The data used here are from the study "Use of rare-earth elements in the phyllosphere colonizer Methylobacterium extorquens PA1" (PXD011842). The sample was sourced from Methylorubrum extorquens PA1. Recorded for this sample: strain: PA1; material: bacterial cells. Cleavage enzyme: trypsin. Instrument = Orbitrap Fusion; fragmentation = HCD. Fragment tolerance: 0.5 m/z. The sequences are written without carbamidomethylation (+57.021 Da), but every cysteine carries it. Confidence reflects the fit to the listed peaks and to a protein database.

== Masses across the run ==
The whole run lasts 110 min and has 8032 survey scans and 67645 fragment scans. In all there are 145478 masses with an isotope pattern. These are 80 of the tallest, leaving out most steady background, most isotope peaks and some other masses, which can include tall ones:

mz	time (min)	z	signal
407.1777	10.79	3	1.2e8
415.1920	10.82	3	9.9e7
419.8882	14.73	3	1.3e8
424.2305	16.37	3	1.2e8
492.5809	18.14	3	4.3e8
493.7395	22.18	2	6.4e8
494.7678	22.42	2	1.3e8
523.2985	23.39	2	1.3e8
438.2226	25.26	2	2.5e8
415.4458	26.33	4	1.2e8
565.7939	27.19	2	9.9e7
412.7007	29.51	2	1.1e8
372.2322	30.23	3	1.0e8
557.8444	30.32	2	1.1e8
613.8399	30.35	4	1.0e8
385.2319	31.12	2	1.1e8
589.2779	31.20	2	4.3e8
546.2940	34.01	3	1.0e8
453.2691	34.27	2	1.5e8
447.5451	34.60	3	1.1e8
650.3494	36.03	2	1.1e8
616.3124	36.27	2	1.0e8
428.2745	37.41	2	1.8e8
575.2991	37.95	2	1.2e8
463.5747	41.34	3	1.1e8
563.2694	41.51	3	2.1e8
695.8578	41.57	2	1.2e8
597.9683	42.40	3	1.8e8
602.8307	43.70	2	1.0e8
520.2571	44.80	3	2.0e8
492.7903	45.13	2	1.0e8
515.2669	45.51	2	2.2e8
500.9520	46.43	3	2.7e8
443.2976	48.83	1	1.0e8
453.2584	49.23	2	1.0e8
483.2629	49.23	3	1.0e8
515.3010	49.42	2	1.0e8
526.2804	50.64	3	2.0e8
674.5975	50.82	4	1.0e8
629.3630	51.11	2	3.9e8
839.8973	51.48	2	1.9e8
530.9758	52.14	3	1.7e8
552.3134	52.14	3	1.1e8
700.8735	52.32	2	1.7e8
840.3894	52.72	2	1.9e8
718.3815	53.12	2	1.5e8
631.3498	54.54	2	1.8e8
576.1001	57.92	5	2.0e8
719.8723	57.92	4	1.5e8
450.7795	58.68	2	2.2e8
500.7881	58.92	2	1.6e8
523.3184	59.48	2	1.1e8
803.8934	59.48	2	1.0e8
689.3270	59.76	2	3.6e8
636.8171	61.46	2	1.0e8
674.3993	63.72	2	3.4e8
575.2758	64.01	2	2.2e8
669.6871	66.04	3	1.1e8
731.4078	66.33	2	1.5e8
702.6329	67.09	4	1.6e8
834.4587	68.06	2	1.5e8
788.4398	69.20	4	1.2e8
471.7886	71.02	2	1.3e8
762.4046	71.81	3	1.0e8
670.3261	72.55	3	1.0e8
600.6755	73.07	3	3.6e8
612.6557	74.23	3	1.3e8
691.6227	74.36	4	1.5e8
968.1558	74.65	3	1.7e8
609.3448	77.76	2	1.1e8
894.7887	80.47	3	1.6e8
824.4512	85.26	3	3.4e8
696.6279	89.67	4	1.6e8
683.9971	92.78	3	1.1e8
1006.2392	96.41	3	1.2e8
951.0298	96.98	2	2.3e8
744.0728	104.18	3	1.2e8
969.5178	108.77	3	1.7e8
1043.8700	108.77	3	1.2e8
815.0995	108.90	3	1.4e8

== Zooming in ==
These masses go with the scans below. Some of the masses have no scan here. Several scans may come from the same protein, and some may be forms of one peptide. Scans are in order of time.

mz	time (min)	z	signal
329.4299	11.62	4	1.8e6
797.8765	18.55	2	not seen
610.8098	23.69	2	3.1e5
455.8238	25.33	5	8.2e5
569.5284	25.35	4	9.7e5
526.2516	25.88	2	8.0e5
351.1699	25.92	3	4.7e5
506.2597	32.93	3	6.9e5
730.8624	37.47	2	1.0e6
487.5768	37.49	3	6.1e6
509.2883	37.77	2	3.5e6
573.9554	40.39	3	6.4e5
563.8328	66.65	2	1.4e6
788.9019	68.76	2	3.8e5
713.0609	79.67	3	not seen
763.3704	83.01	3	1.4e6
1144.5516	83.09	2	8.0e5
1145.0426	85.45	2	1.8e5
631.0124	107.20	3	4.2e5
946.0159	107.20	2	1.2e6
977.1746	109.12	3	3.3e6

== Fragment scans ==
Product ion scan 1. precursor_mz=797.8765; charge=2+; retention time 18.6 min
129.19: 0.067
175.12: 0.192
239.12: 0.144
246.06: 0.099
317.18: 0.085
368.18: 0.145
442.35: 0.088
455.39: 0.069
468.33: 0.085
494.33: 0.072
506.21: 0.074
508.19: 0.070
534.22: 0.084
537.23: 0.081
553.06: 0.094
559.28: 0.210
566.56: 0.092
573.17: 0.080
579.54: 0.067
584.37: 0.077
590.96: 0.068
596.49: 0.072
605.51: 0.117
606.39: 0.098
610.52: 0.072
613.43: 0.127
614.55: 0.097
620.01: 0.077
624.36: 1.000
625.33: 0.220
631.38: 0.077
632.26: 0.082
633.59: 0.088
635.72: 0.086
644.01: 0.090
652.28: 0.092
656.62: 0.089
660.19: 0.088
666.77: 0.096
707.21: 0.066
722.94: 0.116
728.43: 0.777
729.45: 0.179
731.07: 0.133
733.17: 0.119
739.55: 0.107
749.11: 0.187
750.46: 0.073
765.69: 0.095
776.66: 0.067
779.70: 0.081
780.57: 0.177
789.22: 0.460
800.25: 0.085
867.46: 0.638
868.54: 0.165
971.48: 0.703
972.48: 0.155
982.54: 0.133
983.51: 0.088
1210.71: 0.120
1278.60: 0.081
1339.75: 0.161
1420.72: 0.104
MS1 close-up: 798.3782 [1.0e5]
Putative IDs:
1. VREVEDQDGSYAAR [0.99]
Ions assigned: {"y1": 175.12, "y3": 317.18, "b3-NH3": 368.18, "b5-NH3": 596.49, "b5": 613.43, "y6": 624.36, "y6 isotope": 625.33, "b6": 728.43, "b6 isotope": 729.45, "y7 or y13-H2O 2+": 739.55, "p-H2O 2+": 789.22, "y8": 867.46, "y8 isotope": 868.54, "b8": 971.48, "b8 isotope": 972.48, "y9": 982.54, "y9 isotope": 983.51, "y11": 1210.71, "b11": 1278.60, "y12": 1339.75, "b13": 1420.72}

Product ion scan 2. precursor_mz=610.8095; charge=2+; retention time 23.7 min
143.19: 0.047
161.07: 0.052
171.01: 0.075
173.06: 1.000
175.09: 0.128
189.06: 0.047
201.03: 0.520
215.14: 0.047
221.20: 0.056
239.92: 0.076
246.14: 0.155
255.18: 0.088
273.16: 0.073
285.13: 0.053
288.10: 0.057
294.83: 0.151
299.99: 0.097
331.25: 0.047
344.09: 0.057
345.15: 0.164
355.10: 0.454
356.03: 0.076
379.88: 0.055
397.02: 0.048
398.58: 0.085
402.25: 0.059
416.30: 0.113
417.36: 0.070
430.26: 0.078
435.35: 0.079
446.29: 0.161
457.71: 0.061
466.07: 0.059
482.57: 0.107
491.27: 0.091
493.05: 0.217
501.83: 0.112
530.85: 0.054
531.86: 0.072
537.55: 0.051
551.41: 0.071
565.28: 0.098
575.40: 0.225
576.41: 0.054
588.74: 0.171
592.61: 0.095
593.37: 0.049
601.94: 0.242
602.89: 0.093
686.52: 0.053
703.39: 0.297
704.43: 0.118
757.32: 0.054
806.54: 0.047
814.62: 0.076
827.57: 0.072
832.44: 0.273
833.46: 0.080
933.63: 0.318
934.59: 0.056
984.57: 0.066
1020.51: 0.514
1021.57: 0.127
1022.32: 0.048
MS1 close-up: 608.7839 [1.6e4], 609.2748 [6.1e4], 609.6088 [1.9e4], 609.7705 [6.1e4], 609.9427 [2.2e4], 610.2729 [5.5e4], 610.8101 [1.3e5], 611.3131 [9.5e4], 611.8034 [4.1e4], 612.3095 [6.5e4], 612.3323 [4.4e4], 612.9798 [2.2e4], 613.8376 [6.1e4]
Putative IDs:
1. SLSTEQETVAR [0.99]
Ions assigned: {"a2": 173.06, "y1": 175.09, "b2": 201.03, "y2": 246.14, "y3": 345.15, "y4": 446.29, "y9-H2O 2+": 501.83, "y5": 575.40, "y5 isotope": 576.41, "p-H2O 2+": 601.94, "y6": 703.39, "y6 isotope": 704.43, "b7-H2O": 757.32, "y7": 832.44, "y7 isotope": 833.46, "y8": 933.63, "y8 isotope": 934.59, "y9": 1020.51, "y9 isotope": 1021.57}

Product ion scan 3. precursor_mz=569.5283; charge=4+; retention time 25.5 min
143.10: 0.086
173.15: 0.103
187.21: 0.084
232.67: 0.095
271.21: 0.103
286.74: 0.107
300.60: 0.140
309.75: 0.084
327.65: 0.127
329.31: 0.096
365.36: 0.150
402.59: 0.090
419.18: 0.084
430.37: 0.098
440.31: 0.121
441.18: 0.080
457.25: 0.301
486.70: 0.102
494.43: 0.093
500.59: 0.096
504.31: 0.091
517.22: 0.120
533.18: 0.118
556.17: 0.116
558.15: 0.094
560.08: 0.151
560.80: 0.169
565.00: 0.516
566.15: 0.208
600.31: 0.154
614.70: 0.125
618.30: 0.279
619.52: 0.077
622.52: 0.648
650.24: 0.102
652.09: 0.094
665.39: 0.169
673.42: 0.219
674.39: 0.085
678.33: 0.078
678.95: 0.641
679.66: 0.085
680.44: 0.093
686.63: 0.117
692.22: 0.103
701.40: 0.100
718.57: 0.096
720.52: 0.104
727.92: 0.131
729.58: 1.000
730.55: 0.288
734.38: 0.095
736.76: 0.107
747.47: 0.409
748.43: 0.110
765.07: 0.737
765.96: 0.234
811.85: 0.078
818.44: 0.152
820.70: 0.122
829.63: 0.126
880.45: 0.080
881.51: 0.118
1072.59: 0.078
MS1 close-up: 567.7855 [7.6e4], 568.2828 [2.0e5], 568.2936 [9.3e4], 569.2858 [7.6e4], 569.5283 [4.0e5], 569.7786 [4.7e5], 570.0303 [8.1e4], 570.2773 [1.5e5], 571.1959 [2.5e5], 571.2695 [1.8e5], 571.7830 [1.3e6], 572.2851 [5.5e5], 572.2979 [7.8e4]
Putative IDs:
1. MRNDTEATLDRPAMTDGRPK [0.99]
Ions assigned: {"b2-NH3": 271.21, "y5 2+": 286.74, "b5 2+": 309.75, "y4-NH3": 440.31, "y4": 457.25, "y13 3+ or y9 2+": 486.70, "b4": 517.22, "y10 2+": 565.00, "b5-H2O": 600.31, "b5": 618.30, "y11 2+": 622.52, "y6": 673.42, "y6 isotope": 674.39, "y12 2+": 678.95, "y13 2+": 729.58, "b6": 747.47, "b6 isotope": 748.43, "y14 2+": 765.07, "b7": 818.44, "y15 2+": 829.63, "y19 2+": 1072.59}

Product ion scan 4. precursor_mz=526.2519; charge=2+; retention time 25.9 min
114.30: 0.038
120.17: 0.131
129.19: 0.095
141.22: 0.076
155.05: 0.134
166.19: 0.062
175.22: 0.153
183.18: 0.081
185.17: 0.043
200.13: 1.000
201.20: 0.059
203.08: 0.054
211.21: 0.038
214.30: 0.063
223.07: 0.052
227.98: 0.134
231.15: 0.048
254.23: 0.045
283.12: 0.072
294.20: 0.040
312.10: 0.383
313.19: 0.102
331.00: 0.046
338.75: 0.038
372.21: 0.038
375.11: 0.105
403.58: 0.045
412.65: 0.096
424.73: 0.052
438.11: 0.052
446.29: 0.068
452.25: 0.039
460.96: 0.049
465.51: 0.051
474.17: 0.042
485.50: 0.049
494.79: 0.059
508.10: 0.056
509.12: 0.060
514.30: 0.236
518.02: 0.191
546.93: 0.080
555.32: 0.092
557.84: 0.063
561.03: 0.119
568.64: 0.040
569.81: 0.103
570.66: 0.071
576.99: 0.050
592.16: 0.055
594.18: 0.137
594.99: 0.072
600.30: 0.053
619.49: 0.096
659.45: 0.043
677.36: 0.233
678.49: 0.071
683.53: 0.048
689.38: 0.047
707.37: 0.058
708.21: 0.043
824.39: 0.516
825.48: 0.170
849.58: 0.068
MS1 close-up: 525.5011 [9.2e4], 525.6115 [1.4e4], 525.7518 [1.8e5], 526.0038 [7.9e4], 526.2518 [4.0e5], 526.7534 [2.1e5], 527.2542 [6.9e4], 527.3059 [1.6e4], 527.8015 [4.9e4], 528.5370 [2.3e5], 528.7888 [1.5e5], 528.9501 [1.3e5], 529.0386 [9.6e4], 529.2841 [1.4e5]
Putative IDs:
1. NIFYSDHR [0.98]
Ions assigned: {"imm(F)": 120.17, "y1": 175.22, "a2": 200.13, "b2-NH3": 211.21, "b2": 227.98, "y2-H2O": 294.20, "y2": 312.10, "b3": 375.11, "y6 2+": 412.65, "y4": 514.30, "y5": 677.36, "y5 isotope": 678.49, "y6": 824.39, "y6 isotope": 825.48}

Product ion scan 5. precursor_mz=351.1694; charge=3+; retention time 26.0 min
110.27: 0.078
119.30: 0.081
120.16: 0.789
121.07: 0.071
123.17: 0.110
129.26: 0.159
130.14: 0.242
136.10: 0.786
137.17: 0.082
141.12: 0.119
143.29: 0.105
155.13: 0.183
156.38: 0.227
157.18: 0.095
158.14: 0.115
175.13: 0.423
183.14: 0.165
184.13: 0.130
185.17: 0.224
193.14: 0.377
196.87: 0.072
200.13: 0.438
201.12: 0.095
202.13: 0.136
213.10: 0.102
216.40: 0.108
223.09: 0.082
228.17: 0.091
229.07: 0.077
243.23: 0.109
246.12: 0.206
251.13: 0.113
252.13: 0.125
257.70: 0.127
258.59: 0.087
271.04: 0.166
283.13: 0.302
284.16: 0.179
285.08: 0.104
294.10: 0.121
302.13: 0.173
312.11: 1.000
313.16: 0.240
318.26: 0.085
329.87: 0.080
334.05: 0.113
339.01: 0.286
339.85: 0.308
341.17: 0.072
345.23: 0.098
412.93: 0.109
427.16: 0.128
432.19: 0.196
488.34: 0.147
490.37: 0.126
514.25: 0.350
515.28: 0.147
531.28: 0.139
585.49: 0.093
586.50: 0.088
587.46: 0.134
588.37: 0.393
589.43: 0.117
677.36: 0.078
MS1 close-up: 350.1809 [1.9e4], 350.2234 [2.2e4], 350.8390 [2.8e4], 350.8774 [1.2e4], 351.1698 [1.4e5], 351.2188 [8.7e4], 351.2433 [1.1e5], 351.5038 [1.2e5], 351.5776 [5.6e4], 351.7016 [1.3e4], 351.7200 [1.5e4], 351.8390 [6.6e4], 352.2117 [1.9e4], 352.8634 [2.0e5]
Same neutral mass as scan 4, at another charge and at about the same time. Shared peaks include scan 4's b2, y1, y2, y4, y5 and y6 2+.
Putative IDs:
1. NIFYSDHR [0.99]
Ions assigned: {"imm(H)": 110.27, "imm(F)": 120.16, "imm(Y)": 136.10, "y1": 175.13, "a2": 200.13, "b2": 228.17, "y4 2+": 257.70, "y2": 312.11, "y6 2+": 412.93, "y3": 427.16, "y4": 514.25, "y4 isotope": 515.28, "y5": 677.36}

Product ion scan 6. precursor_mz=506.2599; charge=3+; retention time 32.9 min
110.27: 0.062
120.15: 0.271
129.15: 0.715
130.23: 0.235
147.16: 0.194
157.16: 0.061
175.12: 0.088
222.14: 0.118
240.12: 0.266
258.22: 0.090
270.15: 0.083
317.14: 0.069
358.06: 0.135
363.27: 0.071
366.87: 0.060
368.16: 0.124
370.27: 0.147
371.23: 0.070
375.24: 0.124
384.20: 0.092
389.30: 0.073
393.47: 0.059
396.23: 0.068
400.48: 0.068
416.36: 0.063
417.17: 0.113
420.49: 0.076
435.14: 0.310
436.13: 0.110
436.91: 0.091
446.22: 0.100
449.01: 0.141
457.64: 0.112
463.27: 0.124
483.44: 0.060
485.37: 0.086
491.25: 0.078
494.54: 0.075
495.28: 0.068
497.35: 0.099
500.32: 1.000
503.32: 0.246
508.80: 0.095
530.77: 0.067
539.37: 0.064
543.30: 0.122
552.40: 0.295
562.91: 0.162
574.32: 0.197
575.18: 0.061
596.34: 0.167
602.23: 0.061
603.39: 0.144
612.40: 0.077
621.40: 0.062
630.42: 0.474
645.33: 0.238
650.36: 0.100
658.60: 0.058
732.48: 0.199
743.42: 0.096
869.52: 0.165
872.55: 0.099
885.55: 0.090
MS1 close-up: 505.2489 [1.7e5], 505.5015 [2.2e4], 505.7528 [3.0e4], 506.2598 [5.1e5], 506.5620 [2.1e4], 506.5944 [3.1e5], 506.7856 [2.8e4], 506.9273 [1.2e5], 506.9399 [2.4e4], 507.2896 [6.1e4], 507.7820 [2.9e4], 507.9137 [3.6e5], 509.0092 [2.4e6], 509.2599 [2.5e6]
Putative IDs:
1. EKGVSFHEIDVEK [0.98]
Ions assigned: {"imm(H)": 110.27, "imm(F)": 120.15, "y1-H2O": 129.15, "y1": 147.16, "b2-H2O": 240.12, "b2": 258.22, "y6 2+": 366.87, "y3": 375.24, "b7-H2O 2+": 384.20, "b7 2+": 393.47, "b4-H2O": 396.23, "y7 2+": 435.14, "p-H2O 3+": 500.32, "y8 2+": 508.80, "y9 2+": 552.40, "b10-H2O 2+": 562.91, "y5": 603.39, "b11-H2O 2+": 612.40, "y11 2+": 630.42, "y6": 732.48, "y7": 869.52}

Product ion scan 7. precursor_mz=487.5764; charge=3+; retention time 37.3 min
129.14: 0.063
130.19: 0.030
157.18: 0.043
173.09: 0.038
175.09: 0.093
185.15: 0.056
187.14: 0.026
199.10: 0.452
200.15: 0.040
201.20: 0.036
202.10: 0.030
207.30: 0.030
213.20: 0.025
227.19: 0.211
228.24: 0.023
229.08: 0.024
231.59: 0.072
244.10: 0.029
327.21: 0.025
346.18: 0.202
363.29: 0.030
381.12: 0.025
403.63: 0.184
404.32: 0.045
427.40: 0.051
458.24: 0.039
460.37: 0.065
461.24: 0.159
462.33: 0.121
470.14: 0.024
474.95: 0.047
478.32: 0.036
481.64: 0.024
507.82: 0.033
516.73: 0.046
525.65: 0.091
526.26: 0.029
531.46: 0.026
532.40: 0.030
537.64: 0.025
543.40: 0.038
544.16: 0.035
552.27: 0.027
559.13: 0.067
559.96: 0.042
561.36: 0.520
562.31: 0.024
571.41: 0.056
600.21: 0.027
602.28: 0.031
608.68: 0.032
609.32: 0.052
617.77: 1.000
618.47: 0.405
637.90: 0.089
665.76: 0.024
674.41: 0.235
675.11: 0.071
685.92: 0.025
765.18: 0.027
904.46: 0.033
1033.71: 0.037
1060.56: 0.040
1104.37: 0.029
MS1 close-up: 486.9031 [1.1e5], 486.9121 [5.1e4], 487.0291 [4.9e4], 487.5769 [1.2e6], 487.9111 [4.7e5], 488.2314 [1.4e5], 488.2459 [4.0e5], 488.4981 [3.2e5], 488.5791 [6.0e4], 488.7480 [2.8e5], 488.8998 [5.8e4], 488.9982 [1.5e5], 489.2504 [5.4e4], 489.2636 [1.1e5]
Putative IDs:
1. ILLAEDDNDMRR [0.99]
Ions assigned: {"y1": 175.09, "a2": 199.10, "b2": 227.19, "y5 2+": 346.18, "y6 2+": 403.63, "y7 2+": 461.24, "y8 2+": 525.65, "y9 2+": 561.36, "y10 2+": 617.77, "y11 2+": 674.41}

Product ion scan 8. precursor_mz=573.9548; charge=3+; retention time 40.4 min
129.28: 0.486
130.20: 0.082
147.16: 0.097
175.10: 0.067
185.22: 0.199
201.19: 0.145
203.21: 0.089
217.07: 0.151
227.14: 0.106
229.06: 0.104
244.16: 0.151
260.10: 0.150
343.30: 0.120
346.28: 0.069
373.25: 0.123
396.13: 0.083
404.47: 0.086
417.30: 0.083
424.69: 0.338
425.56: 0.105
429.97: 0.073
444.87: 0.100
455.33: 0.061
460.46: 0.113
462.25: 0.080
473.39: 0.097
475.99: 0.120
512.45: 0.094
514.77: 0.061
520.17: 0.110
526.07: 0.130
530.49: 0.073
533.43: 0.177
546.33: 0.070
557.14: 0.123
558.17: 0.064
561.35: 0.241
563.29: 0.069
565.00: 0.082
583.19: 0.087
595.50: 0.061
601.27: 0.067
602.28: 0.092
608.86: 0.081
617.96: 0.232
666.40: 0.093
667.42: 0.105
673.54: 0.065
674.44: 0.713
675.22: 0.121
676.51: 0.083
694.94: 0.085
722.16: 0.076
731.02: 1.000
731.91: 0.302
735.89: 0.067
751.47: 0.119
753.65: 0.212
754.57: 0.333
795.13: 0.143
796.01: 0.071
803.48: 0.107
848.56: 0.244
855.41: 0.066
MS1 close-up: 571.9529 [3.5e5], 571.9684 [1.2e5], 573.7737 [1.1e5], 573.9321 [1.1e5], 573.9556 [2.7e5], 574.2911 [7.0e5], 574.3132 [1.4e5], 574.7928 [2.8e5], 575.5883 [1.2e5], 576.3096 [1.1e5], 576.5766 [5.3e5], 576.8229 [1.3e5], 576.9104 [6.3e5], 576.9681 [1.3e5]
Compared with scan 7, this peptide measures about 259.14 Da heavier. The peaks in common include that scan's y1, y5 2+, y8 2+, y9 2+, y10 2+ and y11 2+.
Putative IDs:
1. MKILLAEDDNDMRR [0.99]
Ions assigned: {"y1": 175.10, "b2": 260.10, "y5 2+": 346.28, "b3": 373.25, "y3": 462.25, "y8 2+": 526.07, "y13 3+": 530.49, "y9 2+": 561.35, "b10-H2O 2+": 563.29, "y10 2+": 617.96, "y11 2+": 674.44, "y12 2+": 731.02, "y13 2+": 795.13}

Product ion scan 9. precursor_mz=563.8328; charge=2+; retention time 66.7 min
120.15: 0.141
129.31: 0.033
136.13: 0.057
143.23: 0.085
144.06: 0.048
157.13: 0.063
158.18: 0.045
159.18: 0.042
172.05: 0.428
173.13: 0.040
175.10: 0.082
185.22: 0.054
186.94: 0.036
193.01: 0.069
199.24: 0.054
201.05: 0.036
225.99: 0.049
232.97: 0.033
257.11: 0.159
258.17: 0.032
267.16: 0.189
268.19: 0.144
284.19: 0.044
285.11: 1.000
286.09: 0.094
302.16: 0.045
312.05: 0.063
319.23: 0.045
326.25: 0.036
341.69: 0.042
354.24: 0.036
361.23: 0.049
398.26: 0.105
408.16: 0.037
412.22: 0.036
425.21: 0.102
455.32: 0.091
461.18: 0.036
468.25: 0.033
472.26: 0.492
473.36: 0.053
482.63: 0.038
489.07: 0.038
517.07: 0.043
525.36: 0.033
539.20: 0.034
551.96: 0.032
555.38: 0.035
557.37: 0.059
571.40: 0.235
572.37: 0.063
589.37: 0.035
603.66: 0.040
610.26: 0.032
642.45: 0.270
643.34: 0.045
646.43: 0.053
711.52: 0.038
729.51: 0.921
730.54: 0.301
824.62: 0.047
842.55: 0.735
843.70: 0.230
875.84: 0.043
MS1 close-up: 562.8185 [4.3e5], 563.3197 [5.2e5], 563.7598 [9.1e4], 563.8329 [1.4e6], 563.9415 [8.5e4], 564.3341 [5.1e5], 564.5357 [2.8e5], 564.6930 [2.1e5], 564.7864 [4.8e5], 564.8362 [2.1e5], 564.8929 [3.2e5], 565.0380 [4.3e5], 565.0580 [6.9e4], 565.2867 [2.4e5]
Putative IDs:
1. NGLLSAVPSLR [0.99]
Ions assigned: {"y1-H2O": 157.13, "b2": 172.05, "y1": 175.10, "a3": 257.11, "b3-H2O": 267.16, "b3": 285.11, "b4": 398.26, "y4-NH3": 455.32, "b5-NH3": 468.25, "y4": 472.26, "y4 isotope": 473.36, "y5": 571.40, "y5 isotope": 572.37, "y6": 642.45, "y6 isotope": 643.34, "y7-H2O": 711.52, "y7": 729.51, "y7 isotope": 730.54, "y8-H2O": 824.62, "y8": 842.55, "y8 isotope": 843.70}

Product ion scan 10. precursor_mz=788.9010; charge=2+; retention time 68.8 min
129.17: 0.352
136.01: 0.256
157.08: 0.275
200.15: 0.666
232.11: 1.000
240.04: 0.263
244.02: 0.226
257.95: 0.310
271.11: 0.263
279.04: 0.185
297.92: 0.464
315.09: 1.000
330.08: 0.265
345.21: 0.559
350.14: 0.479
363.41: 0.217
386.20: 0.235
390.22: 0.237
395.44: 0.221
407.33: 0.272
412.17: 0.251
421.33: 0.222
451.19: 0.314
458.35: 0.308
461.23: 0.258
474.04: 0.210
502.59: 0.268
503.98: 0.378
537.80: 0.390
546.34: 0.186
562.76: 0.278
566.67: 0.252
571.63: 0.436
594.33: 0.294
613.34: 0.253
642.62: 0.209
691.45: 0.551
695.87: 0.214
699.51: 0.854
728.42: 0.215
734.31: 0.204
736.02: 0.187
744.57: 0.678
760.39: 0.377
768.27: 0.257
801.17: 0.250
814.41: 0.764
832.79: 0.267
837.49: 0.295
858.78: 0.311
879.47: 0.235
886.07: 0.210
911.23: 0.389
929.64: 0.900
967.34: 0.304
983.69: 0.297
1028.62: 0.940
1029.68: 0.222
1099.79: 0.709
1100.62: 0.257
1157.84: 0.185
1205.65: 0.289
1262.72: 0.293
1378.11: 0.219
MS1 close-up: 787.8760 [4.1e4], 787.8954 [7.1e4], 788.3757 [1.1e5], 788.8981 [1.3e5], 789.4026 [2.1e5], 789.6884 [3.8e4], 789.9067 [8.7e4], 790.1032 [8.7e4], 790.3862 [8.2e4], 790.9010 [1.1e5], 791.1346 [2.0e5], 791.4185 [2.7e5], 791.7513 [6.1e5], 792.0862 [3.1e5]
Putative IDs:
1. AQDYAVDDGALLIGR [0.99]
Ions assigned: {"imm(Y)": 136.01, "y1-H2O": 157.08, "b2": 200.15, "y2": 232.11, "b3": 315.09, "y3": 345.21, "y7 2+": 350.14, "y4": 458.35, "b4-NH3": 461.23, "y5": 571.63, "y6": 642.62, "y7": 699.51, "y8": 814.41, "y9": 929.64, "y10": 1028.62, "y10 isotope": 1029.68, "y11": 1099.79, "y11 isotope": 1100.62, "y12": 1262.72}

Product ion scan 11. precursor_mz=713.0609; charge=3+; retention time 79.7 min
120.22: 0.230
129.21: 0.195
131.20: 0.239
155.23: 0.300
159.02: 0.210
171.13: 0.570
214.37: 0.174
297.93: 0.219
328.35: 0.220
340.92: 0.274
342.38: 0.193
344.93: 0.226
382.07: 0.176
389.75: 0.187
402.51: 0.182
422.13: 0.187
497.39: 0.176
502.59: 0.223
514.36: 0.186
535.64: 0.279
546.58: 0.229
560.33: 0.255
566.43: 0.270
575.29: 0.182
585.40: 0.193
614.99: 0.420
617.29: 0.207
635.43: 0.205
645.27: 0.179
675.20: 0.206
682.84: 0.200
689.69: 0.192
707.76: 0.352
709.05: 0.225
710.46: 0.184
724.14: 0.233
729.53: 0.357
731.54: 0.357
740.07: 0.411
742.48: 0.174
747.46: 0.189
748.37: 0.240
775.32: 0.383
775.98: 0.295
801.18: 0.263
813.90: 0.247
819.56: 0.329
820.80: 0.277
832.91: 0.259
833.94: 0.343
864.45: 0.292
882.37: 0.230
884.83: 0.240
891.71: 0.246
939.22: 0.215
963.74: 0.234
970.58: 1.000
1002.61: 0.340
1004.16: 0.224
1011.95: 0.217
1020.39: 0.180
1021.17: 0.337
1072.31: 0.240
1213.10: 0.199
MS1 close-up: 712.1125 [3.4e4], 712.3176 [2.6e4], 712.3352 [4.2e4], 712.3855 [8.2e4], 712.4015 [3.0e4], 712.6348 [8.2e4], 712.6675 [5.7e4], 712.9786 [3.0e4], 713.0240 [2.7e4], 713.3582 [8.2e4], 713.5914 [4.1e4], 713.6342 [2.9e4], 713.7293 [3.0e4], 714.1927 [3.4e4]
Putative IDs: unassigned

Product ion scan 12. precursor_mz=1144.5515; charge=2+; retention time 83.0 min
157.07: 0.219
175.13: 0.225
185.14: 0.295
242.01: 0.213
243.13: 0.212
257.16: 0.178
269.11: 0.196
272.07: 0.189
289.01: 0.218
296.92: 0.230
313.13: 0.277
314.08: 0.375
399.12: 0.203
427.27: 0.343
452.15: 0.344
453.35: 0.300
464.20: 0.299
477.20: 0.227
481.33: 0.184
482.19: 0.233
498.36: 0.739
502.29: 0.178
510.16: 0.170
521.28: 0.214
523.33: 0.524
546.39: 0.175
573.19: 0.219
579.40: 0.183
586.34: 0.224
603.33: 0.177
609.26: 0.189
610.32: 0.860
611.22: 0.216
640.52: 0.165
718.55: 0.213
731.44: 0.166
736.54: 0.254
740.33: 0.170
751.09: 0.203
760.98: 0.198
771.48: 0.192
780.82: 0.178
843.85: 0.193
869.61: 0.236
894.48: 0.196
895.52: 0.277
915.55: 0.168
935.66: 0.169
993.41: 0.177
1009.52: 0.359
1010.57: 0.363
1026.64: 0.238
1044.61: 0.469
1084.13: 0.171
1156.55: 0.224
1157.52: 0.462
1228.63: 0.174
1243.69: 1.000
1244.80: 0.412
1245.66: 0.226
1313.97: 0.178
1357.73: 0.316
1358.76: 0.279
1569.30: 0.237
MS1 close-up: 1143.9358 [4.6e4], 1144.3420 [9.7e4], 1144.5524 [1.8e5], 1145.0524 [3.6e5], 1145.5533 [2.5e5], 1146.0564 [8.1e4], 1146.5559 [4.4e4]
Putative IDs:
1. ALQNAGYDVLSFDNGLSAYNR [0.99]
Ions assigned: {"a2 or y1-H2O": 157.07, "y1": 175.13, "b2": 185.14, "y2-NH3": 272.07, "b3": 313.13, "b4": 427.27, "y3": 452.15, "b5-NH3": 481.33, "b5": 498.36, "y4": 523.33, "y5": 610.32, "y5 isotope": 611.22, "y8": 894.48, "b9-NH3": 915.55, "y9": 1009.52, "y10": 1156.55, "y11": 1243.69, "y11 isotope": 1244.80}

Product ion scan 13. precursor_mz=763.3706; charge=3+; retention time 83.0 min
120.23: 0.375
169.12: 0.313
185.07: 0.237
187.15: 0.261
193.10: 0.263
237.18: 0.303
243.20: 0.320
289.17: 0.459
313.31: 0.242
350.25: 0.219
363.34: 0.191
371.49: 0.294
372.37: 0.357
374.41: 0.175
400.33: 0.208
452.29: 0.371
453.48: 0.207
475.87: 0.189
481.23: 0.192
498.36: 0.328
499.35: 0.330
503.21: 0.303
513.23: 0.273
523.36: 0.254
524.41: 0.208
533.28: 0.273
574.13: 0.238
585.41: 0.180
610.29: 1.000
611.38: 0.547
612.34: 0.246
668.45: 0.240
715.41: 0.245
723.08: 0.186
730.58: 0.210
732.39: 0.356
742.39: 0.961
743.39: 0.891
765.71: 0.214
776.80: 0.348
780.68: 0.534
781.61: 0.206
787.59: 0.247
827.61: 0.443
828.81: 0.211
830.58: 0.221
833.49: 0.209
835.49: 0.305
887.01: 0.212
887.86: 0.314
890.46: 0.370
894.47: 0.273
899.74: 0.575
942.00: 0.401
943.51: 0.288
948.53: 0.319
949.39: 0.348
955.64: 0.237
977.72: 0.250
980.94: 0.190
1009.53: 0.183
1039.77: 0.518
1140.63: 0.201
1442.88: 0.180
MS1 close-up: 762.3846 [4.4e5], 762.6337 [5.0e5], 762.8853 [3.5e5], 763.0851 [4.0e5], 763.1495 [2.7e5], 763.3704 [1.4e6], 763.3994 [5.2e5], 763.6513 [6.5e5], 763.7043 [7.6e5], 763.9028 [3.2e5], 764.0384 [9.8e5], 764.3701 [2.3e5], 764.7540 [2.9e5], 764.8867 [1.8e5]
Same neutral mass as scan 12, in a different charge state and at about the same time. Shared peaks include scan 12's b2, b3, b5, y3, y4, y5, y8 and y9.
Putative IDs:
1. ALQNAGYDVLSFDNGLSAYNR [0.99]
Ions assigned: {"imm(F)": 120.23, "b2": 185.07, "y2": 289.17, "b3": 313.31, "y3": 452.29, "b5-NH3": 481.23, "b5": 498.36, "y4": 523.36, "y5": 610.29, "b8": 833.49, "y16-H2O 2+": 887.01, "y8": 894.47, "y9": 1009.53}

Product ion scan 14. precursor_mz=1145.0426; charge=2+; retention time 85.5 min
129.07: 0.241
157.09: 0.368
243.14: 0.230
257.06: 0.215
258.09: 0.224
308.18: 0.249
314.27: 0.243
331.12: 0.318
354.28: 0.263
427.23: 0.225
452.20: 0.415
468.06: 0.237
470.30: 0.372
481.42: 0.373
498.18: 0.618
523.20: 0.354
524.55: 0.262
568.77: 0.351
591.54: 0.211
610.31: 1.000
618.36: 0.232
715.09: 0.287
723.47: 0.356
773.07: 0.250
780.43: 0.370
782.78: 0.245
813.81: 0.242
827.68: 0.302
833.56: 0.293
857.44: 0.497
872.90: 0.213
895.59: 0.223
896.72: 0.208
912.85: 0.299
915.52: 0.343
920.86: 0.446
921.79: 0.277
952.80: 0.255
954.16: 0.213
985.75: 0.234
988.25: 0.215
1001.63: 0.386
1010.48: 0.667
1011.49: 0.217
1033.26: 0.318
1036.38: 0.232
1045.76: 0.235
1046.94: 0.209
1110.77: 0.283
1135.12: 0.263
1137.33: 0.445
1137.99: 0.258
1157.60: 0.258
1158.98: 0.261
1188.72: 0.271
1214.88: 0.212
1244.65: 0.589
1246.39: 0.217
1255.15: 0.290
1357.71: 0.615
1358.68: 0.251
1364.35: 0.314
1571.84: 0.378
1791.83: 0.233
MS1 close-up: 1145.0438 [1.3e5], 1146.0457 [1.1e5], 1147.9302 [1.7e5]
Relative to scan 13, the neutral mass is about 0.98 Da heavier. The peaks in common include scan 13's b5, b8, y3, y4 and y5.
Putative IDs:
1. ALQNAGYDVLSFDN(+0.98)GLSAYNR [0.99]
Ions assigned: {"a2 or y1-H2O": 157.09, "b4": 427.23, "y3": 452.20, "a5": 470.30, "b5": 498.18, "y4": 523.20, "y5": 610.31, "y6": 723.47, "y7": 780.43, "b8": 833.56, "y8": 895.59, "b9-NH3": 915.52, "y9": 1010.48, "y9 isotope": 1011.49, "b10": 1045.76, "y10": 1157.60, "y11": 1244.65, "y12": 1357.71, "y12 isotope": 1358.68, "y14": 1571.84, "y16": 1791.83}

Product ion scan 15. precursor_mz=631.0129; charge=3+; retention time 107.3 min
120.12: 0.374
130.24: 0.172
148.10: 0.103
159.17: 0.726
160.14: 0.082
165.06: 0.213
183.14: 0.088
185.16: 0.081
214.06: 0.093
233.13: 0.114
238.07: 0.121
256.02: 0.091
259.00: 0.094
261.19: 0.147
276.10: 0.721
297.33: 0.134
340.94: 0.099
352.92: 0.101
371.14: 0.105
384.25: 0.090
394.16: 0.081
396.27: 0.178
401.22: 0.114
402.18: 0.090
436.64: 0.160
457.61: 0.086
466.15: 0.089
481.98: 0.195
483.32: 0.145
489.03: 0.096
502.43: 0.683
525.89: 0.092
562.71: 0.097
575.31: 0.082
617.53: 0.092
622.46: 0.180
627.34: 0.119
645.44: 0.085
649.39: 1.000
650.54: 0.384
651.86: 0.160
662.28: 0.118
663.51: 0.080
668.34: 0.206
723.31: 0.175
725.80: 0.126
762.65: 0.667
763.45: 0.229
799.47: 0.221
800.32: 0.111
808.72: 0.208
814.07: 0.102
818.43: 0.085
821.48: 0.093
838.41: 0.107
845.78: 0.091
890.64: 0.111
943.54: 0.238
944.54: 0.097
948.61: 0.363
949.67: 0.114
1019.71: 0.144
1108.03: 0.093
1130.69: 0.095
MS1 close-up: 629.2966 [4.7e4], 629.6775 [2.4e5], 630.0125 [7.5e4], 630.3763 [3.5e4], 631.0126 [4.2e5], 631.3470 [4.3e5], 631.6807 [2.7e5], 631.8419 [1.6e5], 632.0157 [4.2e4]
Putative IDs:
1. FQPGTNLNAWLFTILR [0.99]
Ions assigned: {"imm(F)": 120.12, "imm(W)": 159.17, "b2": 276.10, "y3": 401.22, "y4": 502.43, "b6-H2O": 627.34, "b6": 645.44, "y5": 649.39, "y5 isotope": 650.54, "y6": 762.65, "y14 2+": 808.72, "b9": 943.54, "b9 isotope": 944.54, "y7": 948.61, "y7 isotope": 949.67, "y8": 1019.71}

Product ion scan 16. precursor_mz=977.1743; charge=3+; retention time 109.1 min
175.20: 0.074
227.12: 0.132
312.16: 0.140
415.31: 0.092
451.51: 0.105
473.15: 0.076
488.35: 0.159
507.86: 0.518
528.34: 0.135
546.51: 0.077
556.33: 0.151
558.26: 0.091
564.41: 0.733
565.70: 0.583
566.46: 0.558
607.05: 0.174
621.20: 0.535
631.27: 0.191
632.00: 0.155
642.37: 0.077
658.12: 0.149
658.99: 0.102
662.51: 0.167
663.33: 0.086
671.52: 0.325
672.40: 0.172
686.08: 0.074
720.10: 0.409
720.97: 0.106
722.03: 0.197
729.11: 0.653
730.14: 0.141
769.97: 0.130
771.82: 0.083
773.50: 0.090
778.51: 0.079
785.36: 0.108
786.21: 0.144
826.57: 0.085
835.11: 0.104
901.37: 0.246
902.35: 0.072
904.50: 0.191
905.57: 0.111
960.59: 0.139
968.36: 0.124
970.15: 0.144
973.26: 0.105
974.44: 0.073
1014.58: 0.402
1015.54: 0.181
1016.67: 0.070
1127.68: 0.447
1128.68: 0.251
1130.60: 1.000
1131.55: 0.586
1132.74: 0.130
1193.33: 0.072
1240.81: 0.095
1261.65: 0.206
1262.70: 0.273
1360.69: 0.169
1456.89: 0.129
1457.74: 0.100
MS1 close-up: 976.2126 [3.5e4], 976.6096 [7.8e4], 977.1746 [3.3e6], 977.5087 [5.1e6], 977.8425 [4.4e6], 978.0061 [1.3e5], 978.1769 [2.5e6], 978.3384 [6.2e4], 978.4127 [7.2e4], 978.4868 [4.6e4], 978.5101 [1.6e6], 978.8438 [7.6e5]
Putative IDs:
1. LREEPFELLLTDIVMPEMDGIELAR [0.99]
Ions assigned: {"y1": 175.20, "b7 2+": 451.51, "y4": 488.35, "b8 2+": 507.86, "b4": 528.34, "b9 2+": 564.41, "y10 2+": 565.70, "b10 2+": 621.20, "y11 2+": 631.27, "b11 2+": 671.52, "b12-H2O 2+": 720.10, "b12 2+": 729.11, "y7": 773.50, "b13 2+": 785.36, "b14 2+": 835.11, "y8": 904.50, "y8 isotope": 905.57, "b8": 1014.58, "b9": 1127.68, "b9 isotope": 1128.68, "y10": 1130.60, "y10 isotope": 1131.55, "b10": 1240.81, "y11": 1261.65, "y12": 1360.69, "b12": 1456.89, "b12 isotope": 1457.74}

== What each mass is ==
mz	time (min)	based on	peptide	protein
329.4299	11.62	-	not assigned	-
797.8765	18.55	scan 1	VREVEDQDGSYAAR	ecfG
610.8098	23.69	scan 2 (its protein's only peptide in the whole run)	SLSTEQETVAR	ATPase (A0AAX3WL58) (rests on one peptide)
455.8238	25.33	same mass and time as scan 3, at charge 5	MRNDTEATLDRPAMTDGRPK	ecfG
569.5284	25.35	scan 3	MRNDTEATLDRPAMTDGRPK	ecfG
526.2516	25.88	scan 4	NIFYSDHR	ecfG
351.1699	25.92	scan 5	NIFYSDHR	ecfG
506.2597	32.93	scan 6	EKGVSFHEIDVEK	Glutaredoxin (B7KW64)
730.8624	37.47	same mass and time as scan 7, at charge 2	ILLAEDDNDMRR	Response regulator (A0A1S1P663)
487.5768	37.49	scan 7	ILLAEDDNDMRR	Response regulator (A0A1S1P663)
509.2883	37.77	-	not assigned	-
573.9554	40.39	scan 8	MKILLAEDDNDMRR	Response regulator (A0A1S1P663)
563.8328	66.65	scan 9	NGLLSAVPSLR	ecfG
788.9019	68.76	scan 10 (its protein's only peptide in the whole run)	AQDYAVDDGALLIGR	Gfo/Idh/MocA family oxidoreductase (A0AAX3WBA4) (rests on one peptide)
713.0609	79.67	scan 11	not assigned	-
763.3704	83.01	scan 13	ALQNAGYDVLSFDNGLSAYNR	Response regulator (A0A1S1P663)
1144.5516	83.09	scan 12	ALQNAGYDVLSFDNGLSAYNR	Response regulator (A0A1S1P663)
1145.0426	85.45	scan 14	ALQNAGYDVLSFDN(+0.98)GLSAYNR	Response regulator (A0A1S1P663)
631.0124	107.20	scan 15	FQPGTNLNAWLFTILR	ecfG
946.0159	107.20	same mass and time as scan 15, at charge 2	FQPGTNLNAWLFTILR	ecfG
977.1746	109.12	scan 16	LREEPFELLLTDIVMPEMDGIELAR	Response regulator (A0A1S1P663)

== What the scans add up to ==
- Scans 1, 3, 4, 5, 9 and 15: 5 peptides of RNA polymerase sigma factor (ecfG, A0A1S1P3C6, Methylorubrum extorquens). These scans cover residues 1-20, 74-84, 115-138 and 141-154 of its 244 residues.
- Scans 7, 8, 12, 13, 14 and 16: 4 peptides of Response regulator (BK022_11570, A0A1S1P663, Methylorubrum extorquens). These scans cover residues 1-14 and 19-64 of its 118 residues.